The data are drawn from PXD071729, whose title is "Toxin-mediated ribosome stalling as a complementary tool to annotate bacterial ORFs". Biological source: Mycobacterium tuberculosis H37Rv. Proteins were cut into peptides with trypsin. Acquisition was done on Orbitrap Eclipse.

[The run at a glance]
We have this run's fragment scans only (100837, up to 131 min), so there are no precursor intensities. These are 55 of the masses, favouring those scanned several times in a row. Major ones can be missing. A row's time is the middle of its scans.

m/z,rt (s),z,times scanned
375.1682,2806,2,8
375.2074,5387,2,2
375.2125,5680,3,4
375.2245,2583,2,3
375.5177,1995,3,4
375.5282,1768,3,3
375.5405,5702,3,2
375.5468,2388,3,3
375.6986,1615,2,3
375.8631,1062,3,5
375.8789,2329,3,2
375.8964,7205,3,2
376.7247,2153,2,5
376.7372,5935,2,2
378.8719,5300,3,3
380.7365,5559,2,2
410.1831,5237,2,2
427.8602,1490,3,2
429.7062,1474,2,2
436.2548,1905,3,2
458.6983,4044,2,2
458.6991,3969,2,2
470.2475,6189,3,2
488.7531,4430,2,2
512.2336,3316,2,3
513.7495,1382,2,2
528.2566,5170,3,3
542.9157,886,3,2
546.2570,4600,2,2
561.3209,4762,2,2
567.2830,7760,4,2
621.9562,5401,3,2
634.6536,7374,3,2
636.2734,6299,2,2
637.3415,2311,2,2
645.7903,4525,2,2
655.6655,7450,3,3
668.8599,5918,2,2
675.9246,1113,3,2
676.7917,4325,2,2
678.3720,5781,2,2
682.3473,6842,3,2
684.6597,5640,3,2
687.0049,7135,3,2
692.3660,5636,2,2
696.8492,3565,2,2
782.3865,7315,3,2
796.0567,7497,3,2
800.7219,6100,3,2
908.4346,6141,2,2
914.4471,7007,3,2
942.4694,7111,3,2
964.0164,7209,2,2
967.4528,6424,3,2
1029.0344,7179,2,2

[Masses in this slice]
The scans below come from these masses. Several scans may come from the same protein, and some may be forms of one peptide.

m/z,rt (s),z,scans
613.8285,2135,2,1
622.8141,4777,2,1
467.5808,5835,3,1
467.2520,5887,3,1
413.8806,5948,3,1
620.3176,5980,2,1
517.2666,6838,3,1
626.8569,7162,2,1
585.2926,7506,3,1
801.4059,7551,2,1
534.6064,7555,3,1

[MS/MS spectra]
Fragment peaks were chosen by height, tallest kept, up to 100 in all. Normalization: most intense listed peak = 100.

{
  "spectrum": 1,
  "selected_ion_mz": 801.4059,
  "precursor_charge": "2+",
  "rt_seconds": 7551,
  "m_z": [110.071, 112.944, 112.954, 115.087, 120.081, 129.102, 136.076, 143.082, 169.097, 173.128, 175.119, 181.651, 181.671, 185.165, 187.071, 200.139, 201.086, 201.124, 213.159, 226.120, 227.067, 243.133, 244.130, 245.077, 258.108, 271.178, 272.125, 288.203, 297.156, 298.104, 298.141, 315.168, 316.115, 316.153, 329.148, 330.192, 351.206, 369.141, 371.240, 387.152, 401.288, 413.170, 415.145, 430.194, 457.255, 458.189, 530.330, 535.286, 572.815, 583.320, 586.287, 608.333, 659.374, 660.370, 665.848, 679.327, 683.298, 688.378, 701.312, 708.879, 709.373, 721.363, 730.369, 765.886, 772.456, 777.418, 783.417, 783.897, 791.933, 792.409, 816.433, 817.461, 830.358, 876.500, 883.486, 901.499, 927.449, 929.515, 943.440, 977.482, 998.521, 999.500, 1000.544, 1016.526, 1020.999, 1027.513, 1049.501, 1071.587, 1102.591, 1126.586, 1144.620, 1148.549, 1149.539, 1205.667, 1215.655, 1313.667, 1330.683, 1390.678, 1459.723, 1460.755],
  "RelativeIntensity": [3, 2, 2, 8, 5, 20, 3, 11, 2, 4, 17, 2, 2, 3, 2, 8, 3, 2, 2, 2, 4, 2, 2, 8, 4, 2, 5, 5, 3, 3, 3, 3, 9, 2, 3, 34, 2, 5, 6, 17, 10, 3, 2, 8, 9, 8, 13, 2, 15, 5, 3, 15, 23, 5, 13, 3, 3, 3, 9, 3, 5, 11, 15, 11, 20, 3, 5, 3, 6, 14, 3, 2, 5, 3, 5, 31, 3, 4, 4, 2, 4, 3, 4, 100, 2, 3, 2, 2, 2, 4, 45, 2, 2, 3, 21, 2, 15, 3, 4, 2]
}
Candidate: AAEDAKDEIEELLR
Assignment confidence: 0.99
Peak labels:
175.12	y1 +R
288.20	y2 +L
401.29	y3 +L
530.33	y4 +E
659.37	y5 +E
772.46	y6 +I
901.50	y7 +E
1016.53	y8 +D
1144.62	y9 +K
572.82	y9(2+)
1215.66	y10 +A
608.33	y10(2+)
1330.68	y11 +D
665.85	y11(2+)
1459.72	y12 +E
730.37	y12(2+)
765.89	y13(2+) +A
143.08	b2 +AA
272.13	b3 +E
387.15	b4 +D
458.19	b5 +A
586.29	b6 +K
701.31	b7 +D
830.36	b8 +E
943.44	b9 +I
271.18	y2-17
883.49	y7-18
998.52	y8-18
999.50	y8-17
1313.67	y11-17
721.36	y12-18(2+)
369.14	b4-18
683.30	b7-18
115.09	a2
244.13	a3
430.19	a5
187.07	internal DA
200.14	internal AK
201.09	internal AE
227.07	internal ED-18
243.13	internal EI
245.08	internal ED
298.10	internal AED-18
315.17	internal DAK
316.12	internal AED

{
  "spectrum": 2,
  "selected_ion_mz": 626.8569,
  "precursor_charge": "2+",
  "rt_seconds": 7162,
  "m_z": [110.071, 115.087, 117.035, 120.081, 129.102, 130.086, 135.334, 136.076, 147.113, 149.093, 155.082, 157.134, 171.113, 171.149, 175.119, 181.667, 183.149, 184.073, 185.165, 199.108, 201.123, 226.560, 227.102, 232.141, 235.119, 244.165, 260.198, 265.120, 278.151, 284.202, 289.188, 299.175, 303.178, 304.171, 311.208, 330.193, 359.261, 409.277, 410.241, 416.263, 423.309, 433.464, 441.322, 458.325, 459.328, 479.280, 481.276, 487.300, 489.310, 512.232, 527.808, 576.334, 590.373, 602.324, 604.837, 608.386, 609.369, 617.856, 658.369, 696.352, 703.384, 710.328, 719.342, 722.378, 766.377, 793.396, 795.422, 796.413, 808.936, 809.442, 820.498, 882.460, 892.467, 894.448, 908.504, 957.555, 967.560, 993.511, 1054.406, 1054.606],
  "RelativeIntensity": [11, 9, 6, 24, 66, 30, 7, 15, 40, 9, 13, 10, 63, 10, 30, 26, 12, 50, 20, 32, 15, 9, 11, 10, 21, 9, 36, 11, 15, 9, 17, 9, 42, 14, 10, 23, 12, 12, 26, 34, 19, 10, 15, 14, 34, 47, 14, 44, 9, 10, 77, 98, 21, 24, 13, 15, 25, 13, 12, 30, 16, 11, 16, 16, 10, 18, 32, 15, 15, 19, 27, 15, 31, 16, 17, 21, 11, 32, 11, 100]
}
Candidate: TPPHNYLAVIK
Assignment confidence: 0.99
Peak labels:
147.11	y1 +K
260.20	y2 +I
359.26	y3 +V
820.50	y7
957.56	y8 +H
479.28	y8(2+)
1054.61	y9 +P
527.81	y9(2+)
576.33	y10(2+) +P
199.11	b2 +TP
710.33	b6
894.45	b8 +LA
993.51	b9 +V
129.10	y1-18
130.09	y1-17
278.15	b3-18
171.11	a2
617.86	prec-18(2+)
696.35	internal PHNYLA
110.07	Imm-H
136.08	Imm-Y

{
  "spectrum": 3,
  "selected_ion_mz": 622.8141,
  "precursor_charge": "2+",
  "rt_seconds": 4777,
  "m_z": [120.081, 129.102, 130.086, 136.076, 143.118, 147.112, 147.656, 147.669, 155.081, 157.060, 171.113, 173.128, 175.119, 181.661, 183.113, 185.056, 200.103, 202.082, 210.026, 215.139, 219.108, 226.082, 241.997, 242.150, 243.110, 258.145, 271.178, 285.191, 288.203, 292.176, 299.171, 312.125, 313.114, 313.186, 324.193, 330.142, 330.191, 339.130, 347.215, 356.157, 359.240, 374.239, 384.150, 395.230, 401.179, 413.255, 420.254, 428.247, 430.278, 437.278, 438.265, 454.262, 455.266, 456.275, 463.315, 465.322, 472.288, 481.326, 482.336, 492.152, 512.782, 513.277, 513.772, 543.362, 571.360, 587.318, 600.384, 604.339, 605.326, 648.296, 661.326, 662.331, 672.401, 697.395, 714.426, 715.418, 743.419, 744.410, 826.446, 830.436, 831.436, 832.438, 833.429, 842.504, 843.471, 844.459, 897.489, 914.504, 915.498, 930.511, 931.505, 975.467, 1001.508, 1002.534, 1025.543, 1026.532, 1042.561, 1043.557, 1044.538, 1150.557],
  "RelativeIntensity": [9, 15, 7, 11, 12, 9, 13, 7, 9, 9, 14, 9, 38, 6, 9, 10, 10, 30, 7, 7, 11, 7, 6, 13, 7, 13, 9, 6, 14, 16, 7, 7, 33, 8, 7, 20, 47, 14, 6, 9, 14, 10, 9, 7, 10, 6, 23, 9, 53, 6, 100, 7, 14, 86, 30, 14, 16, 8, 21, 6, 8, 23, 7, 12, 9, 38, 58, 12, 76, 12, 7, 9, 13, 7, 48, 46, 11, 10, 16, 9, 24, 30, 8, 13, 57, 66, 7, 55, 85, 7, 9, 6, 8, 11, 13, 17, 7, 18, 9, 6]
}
Candidate: SNQAEN(+0.98)GIAALR
Assignment confidence: 0.90
Peak labels:
175.12	y1 +R
288.20	y2 +L
359.24	y3 +A
430.28	y4 +A
543.36	y5 +I
600.38	y6 +G
715.42	y7 +N(+0.98)
844.46	y8 +E
915.50	y9 +A
1043.56	y10 +Q
202.08	b2 +SN
330.14	b3 +Q
401.18	b4 +A
271.18	y2-17
413.26	y4-17
826.45	y8-18
897.49	y9-18
1025.54	y10-18
1026.53	y10-17
513.28	y10-18(2+)
185.06	b2-17
313.11	b3-17
384.15	b4-17
242.15	internal GIA
313.19	internal GIAA

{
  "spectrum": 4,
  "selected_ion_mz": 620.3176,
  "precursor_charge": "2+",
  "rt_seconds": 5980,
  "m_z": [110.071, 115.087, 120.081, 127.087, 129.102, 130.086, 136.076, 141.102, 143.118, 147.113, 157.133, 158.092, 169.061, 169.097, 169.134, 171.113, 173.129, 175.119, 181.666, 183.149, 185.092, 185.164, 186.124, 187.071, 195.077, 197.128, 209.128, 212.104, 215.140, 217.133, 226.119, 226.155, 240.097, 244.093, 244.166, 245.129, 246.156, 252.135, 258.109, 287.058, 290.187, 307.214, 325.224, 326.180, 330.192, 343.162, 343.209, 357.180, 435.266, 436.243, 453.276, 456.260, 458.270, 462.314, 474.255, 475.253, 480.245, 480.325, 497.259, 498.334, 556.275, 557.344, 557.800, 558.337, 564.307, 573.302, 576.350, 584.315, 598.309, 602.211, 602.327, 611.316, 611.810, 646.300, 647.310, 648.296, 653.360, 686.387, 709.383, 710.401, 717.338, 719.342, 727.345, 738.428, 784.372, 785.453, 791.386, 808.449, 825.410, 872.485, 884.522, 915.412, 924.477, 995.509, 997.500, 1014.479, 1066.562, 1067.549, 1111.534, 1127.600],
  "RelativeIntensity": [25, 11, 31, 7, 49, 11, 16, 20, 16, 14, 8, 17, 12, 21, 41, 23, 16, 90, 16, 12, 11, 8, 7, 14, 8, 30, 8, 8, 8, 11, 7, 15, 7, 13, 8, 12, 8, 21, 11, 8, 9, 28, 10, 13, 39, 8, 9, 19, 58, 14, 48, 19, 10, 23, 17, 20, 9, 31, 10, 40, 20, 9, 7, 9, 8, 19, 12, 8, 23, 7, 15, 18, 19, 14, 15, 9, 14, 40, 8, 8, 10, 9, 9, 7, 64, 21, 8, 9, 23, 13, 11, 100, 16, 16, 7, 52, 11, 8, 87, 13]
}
Candidate: KPVMGETGGAHR
Assignment confidence: 0.99
Peak labels:
175.12	y1 +R
497.26	y5
598.31	y6 +T
727.35	y7 +E
784.37	y8 +G
915.41	y9 +M
1014.48	y10 +V
1111.53	y11 +P
556.28	y11(2+)
226.16	b2 +KP
325.22	b3 +V
456.26	b4 +M
158.09	y1-17
209.13	b2-17
307.21	b3-18
611.32	prec-18(2+)
611.81	prec-17(2+)
110.07	Imm-H
Probably co-isolated: LGADVVLHSTTK (2+, m/z 620.85): y1 147.11, b2 171.11, b4 357.18, y4 436.24, y5 573.30, y6 686.39, y7 785.45, y8 884.52, y11 1127.60

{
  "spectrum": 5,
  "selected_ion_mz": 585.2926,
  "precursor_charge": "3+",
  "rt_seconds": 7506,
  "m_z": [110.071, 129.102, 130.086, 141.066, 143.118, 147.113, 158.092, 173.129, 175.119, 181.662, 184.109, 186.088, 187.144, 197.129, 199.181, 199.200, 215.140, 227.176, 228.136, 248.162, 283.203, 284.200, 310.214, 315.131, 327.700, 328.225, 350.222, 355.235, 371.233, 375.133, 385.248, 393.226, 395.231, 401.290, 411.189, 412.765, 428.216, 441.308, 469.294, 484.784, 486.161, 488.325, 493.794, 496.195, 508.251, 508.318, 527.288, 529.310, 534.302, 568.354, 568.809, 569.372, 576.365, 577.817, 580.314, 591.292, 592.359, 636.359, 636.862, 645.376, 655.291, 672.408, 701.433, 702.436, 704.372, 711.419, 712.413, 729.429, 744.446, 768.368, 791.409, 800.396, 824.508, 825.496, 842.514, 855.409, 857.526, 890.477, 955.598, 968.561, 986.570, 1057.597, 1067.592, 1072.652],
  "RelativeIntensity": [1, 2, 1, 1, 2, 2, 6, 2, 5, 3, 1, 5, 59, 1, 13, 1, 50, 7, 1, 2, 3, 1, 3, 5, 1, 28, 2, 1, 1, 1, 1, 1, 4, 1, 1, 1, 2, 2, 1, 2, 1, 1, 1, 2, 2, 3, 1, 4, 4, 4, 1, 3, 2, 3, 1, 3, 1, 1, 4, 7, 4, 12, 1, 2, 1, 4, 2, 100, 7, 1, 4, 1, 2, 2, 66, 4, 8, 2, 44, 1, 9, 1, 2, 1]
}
Candidate: LLQMGDAAVSLM(+15.99)DAFR
Assignment confidence: 0.90
Peak labels:
175.12	y1 +R
393.23	y3 +AF
508.25	y4 +D
655.29	y5 +M(+15.99)
768.37	y6 +L
855.41	y7 +S
227.18	b2 +LL
355.24	b3 +Q
800.40	b8
158.09	y1-17
591.29	y5-64
704.37	y6-64
791.41	y7-64
890.48	y8-64
199.18	a2
Probably co-isolated: TLLLGSPSLLR (2+, m/z 585.37): b2 215.14, b3 328.23, y3 401.29, b4 441.31, y6 672.41, y7 729.43, y8 842.51, y9 955.60

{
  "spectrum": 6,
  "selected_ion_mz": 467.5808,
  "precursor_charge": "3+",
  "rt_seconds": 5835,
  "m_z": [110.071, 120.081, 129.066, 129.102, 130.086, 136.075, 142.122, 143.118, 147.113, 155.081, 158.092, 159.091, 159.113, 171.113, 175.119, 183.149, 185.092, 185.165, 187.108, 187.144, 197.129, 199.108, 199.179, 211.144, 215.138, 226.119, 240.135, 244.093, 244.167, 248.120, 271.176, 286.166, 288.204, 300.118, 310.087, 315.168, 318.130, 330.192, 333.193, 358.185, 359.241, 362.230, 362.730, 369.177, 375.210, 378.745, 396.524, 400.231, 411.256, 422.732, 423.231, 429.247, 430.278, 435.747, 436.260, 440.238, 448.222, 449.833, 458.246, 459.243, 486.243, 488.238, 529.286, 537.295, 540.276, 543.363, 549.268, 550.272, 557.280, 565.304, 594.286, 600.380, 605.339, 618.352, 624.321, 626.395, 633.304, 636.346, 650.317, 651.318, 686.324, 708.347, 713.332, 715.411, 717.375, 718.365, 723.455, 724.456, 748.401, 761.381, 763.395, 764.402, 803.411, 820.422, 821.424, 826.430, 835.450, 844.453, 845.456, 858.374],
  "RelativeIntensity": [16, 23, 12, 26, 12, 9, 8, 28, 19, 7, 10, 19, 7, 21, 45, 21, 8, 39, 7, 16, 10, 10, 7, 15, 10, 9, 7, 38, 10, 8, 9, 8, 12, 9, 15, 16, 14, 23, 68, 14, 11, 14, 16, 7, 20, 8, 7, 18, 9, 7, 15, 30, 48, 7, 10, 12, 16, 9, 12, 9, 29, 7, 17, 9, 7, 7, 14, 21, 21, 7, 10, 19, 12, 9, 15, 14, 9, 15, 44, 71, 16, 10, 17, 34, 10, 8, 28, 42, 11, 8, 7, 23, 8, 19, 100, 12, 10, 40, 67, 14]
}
Against scan 3, the neutral mass is about 156.11 Da heavier. Recurring here: that scan's y1, y2, y3, y4, y5, y6, y7 and y8. Moved by the same mass: that scan's b2 to 358.19 (b3 here), b3 to 486.24 (b4 here), b4 to 557.28 (b5 here).
Candidate: RSNQAEN(+0.98)GIAALR
Assignment confidence: 0.99
Peak labels:
175.12	y1 +R
288.20	y2 +L
359.24	y3 +A
430.28	y4 +A
543.36	y5 +I
600.38	y6 +G
715.41	y7 +N(+0.98)
844.45	y8 +E
422.73	y8(2+)
458.25	y9(2+) +A
358.19	b3 +RSN
486.24	b4 +Q
557.28	b5 +A
686.32	b6 +E
858.37	b8 +N(+0.98)G
158.09	y1-17
271.18	y2-17
330.19	a3
529.29	a5

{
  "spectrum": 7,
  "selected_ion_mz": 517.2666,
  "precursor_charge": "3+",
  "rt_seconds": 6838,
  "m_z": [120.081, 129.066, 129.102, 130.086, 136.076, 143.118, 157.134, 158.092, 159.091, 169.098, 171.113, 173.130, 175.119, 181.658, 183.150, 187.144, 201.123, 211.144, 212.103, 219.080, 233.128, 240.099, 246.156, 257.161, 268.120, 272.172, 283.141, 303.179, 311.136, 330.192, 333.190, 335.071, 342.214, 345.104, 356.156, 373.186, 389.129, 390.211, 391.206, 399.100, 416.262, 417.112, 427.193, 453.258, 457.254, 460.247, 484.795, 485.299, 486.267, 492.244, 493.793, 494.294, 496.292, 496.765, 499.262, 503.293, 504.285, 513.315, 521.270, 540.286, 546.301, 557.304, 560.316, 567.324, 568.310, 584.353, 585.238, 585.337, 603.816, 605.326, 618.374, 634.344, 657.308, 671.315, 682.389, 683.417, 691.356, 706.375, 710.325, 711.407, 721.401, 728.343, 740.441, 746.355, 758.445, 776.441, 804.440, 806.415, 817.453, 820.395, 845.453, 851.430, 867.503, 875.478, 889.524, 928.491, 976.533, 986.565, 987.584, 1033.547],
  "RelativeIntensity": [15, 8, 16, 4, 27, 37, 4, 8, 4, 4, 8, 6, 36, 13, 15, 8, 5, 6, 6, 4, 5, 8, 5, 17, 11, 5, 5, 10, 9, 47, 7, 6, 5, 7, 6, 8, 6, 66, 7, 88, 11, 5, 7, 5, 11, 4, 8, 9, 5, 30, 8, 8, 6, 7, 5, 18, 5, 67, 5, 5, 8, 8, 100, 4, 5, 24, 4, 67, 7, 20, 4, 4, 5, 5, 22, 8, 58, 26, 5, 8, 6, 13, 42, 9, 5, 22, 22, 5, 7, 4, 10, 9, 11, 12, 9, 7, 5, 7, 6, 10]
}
Candidate: GIMSGAGTALMGIGSAR
Assignment confidence: 0.99
Peak labels:
175.12	y1 +R
246.16	y2 +A
333.19	y3 +S
390.21	y4 +G
503.29	y5 +I
560.32	y6 +G
691.36	y7 +M
804.44	y8 +L
875.48	y9 +A
976.53	y10 +T
1033.55	y11 +G
171.11	b2 +GI
746.36	b9
158.09	y1-17
373.19	y4-17
486.27	y5-17
657.31	b8-18
728.34	b9-18
143.12	a2
Probably co-isolated: LKNGLNAVGVAPIAGR (3+, m/z 517.31): y3 303.18, y4 416.26, y5 513.32, y6 584.35, y7 683.42, y8 740.44, b9 867.50

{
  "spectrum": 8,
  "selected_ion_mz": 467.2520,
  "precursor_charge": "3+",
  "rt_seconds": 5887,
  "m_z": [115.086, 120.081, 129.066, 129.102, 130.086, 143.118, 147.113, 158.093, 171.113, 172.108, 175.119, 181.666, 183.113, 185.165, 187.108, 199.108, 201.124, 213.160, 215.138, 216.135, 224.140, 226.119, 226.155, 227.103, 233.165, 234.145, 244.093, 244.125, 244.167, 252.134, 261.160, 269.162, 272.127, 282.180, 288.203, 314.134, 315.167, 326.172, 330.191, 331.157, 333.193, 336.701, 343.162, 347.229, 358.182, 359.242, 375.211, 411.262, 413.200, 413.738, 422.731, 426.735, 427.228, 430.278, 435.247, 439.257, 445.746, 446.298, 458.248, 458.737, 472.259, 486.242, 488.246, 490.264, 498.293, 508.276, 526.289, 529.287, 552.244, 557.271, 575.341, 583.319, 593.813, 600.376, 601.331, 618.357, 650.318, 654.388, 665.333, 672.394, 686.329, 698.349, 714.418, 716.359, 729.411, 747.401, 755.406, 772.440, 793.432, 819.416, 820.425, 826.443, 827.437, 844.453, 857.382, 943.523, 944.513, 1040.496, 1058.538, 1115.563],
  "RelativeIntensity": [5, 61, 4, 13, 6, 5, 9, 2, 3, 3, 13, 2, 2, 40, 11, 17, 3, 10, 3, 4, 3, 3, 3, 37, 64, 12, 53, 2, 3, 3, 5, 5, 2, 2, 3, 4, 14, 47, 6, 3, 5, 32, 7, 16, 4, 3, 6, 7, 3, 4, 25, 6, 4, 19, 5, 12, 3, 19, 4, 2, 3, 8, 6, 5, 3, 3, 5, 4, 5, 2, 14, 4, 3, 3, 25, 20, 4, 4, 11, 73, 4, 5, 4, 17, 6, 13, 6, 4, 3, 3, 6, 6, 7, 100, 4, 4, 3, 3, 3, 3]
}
Relative to scan 6, this peptide measures about 0.99 Da lighter. The peaks in common include that scan's b4, b5, b6, y1, y2, y3, y4 and y6. Moved by the same mass: that scan's b8 to 857.38, y7 to 714.42.
Candidate: RSNQAENGIAALR
Assignment confidence: 0.90
Peak labels:
175.12	y1 +R
288.20	y2 +L
359.24	y3 +A
430.28	y4 +A
600.38	y6 +GI
714.42	y7 +N
358.18	b3 +RSN
486.24	b4 +Q
557.27	b5 +A
686.33	b6 +E
857.38	b8 +NG
158.09	y1-17
826.44	y8-17
330.19	a3
458.25	a4
529.29	a5
Probably co-isolated: FIPEVLSK (2+, m/z 466.78): y1 147.11, y2 234.15, b2 261.16, y3 347.23, y4 446.30, y5 575.34, y6 672.39

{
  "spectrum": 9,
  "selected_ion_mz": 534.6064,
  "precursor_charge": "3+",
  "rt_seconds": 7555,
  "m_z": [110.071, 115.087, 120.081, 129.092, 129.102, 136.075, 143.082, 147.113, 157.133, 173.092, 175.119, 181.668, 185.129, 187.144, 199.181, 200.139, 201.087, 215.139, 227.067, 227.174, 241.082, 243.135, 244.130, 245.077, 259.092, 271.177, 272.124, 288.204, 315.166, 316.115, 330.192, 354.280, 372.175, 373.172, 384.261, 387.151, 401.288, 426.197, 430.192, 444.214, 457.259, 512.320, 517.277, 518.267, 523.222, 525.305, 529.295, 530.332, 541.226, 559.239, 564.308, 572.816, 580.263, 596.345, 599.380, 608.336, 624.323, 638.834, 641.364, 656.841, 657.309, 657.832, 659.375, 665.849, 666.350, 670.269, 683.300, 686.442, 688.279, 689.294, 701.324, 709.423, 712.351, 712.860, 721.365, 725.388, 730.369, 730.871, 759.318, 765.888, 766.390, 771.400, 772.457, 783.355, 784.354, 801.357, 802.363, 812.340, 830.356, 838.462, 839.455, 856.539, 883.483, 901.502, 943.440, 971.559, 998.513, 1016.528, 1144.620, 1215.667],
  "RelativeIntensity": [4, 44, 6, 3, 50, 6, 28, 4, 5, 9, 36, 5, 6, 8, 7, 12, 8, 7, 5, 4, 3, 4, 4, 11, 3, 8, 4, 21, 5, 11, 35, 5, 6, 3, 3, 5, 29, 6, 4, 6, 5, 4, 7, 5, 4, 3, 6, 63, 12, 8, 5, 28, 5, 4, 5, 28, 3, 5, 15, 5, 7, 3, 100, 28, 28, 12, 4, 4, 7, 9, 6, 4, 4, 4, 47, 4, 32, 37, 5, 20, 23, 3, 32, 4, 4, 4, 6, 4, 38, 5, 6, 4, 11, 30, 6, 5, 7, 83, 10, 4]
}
Same neutral mass as scan 1, at another charge and at about the same time. Shared peaks include that scan's y8, y9, y9(2+), y10, y10(2+), y11(2+), y12(2+) and y13(2+).
Candidate: AAEDAKDEIEELLR
Assignment confidence: 0.99
Peak labels:
175.12	y1 +R
288.20	y2 +L
401.29	y3 +L
530.33	y4 +E
659.38	y5 +E
330.19	y5(2+)
772.46	y6 +I
901.50	y7 +E
1016.53	y8 +D
1144.62	y9 +K
572.82	y9(2+)
1215.67	y10 +A
608.34	y10(2+)
665.85	y11(2+) +D
730.37	y12(2+) +E
765.89	y13(2+) +A
143.08	b2 +AA
272.12	b3 +E
387.15	b4 +D
830.36	b8
943.44	b9 +I
271.18	y2-17
384.26	y3-17
512.32	y4-18
641.36	y5-18
883.48	y7-18
998.51	y8-18
564.31	y9-17(2+)
656.84	y11-18(2+)
721.37	y12-18(2+)
683.30	b7-18
812.34	b8-18
115.09	a2
244.13	a3
802.36	a8
173.09	internal AE-28
199.18	internal LL-28
200.14	internal AK
201.09	internal AE
215.14	internal EI-28
227.07	internal ED-18
227.17	internal LL
241.08	internal EE-18
243.14	internal EI
245.08	internal ED
259.09	internal EE
315.17	internal DAK
316.12	internal AED
372.18	internal EIE
373.17	internal KDE
430.19	internal DAKD
444.21	internal EDAK
666.35	y11(2+) iso1
730.87	y12(2+) iso1
766.39	y13(2+) iso1

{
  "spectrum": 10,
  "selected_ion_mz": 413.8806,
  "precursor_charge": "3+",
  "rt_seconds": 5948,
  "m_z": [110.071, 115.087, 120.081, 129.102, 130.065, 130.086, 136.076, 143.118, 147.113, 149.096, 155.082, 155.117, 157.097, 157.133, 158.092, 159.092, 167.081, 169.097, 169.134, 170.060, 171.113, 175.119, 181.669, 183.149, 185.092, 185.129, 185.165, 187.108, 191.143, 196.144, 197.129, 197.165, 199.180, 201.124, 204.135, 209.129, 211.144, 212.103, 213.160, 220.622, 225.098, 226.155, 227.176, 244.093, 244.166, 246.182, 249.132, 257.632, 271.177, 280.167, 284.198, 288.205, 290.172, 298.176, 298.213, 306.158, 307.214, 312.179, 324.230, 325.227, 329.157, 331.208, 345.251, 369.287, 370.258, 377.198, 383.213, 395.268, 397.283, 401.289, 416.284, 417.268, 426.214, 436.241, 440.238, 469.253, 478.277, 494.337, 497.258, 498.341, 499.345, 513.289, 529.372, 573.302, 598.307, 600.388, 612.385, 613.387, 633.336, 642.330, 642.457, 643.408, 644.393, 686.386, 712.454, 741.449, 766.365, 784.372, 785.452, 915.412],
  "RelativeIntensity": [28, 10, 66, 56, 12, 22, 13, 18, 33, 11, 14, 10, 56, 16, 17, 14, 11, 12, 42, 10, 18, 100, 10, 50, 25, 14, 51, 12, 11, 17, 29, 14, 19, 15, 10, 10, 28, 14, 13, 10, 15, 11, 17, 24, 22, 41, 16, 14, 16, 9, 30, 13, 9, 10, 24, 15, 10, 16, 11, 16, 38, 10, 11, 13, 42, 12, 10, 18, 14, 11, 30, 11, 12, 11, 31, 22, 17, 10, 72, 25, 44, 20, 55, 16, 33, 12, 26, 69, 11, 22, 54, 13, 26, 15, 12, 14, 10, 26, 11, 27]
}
Same neutral mass as scan 4, in a different charge state. The peaks in common include that scan's b2, b3, y1, y5, y6, y8 and y9.
Candidate: KPVMGETGGAHR
Assignment confidence: 0.99
Peak labels:
175.12	y1 +R
312.18	y2 +H
383.21	y3 +A
440.24	y4 +G
220.62	y4(2+)
497.26	y5 +G
249.13	y5(2+)
598.31	y6 +T
784.37	y8 +GE
915.41	y9 +M
226.16	b2 +KP
325.23	b3 +V
513.29	b5 +MG
642.33	b6 +E
158.09	y1-17
766.37	y8-18
209.13	b2-17
307.21	b3-18
110.07	Imm-H
Probably co-isolated: SPLLAVVK (2+, m/z 413.77): y1 147.11, b2 185.09, y2 246.18, b3 298.18, y3 345.25, y5 529.37, y6 642.46

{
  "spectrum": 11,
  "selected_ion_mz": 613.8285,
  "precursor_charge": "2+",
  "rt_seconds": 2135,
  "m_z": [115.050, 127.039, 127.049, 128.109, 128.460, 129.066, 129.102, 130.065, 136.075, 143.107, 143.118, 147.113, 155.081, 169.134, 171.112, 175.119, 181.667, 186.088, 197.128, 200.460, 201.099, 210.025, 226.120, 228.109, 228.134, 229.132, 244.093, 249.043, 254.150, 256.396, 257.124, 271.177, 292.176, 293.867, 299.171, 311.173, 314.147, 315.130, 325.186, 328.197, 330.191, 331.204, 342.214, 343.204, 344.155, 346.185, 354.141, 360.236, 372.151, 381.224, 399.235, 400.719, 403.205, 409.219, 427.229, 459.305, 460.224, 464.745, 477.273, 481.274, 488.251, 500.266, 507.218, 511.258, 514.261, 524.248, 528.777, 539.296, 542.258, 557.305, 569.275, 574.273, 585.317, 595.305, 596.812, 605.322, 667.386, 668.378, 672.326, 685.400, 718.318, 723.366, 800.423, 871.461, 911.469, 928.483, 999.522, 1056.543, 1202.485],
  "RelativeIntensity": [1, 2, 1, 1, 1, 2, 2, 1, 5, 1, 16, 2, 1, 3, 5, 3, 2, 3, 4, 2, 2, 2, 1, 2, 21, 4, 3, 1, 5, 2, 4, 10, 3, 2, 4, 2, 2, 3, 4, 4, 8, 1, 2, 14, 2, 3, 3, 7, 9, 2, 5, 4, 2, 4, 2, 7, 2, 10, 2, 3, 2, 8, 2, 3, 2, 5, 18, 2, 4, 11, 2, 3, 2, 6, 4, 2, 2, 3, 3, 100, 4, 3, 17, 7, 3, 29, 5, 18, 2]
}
Candidate: GLGAGADPEVGRK
Assignment confidence: 0.99
Peak labels:
147.11	y1 +K
360.24	y3 +GR
459.31	y4 +V
685.40	y6 +PE
343.20	y6(2+)
800.42	y7 +D
400.72	y7(2+)
871.46	y8 +A
928.48	y9 +G
464.75	y9(2+)
999.52	y10 +A
500.27	y10(2+)
1056.54	y11 +G
528.78	y11(2+)
585.32	y12(2+) +L
171.11	b2 +GL
228.13	b3 +G
299.17	b4 +A
427.23	b6 +GA
542.26	b7 +D
129.10	y1-18
667.39	y6-18
668.38	y6-17
911.47	y9-17
409.22	b6-18
524.25	b7-18
143.12	a2
271.18	a4
399.24	a6
514.26	a7
605.32	prec-17(2+)
129.07	internal GA
186.09	internal GAG
244.09	internal GAD
257.12	internal GAGA
315.13	internal AGAD
539.30	internal PEVGR

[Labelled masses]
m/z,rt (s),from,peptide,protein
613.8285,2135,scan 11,GLGAGADPEVGRK,ftsZ
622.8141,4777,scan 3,SNQAEN(+0.98)GIAALR,ftsZ
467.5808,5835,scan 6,RSNQAEN(+0.98)GIAALR,ftsZ
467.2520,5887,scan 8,RSNQAENGIAALR,ftsZ
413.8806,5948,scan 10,KPVMGETGGAHR,ftsZ
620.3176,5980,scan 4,KPVMGETGGAHR,ftsZ
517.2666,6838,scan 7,GIMSGAGTALMGIGSAR,ftsZ
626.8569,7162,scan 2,TPPHNYLAVIK,ftsZ
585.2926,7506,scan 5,LLQMGDAAVSLM(+15.99)DAFR,ftsZ
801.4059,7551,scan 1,AAEDAKDEIEELLR,ftsZ
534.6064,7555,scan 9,AAEDAKDEIEELLR,ftsZ

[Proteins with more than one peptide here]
- Scans 1, 2, 3, 4, 5, 6, 7, 8, 9, 10 and 11: 8 peptides of Cell division protein FtsZ (ftsZ, P9WN95). These scans cover residues 2-12, 65-91, 140-152, 166-181, 213-229 and 320-331 of its 379 residues.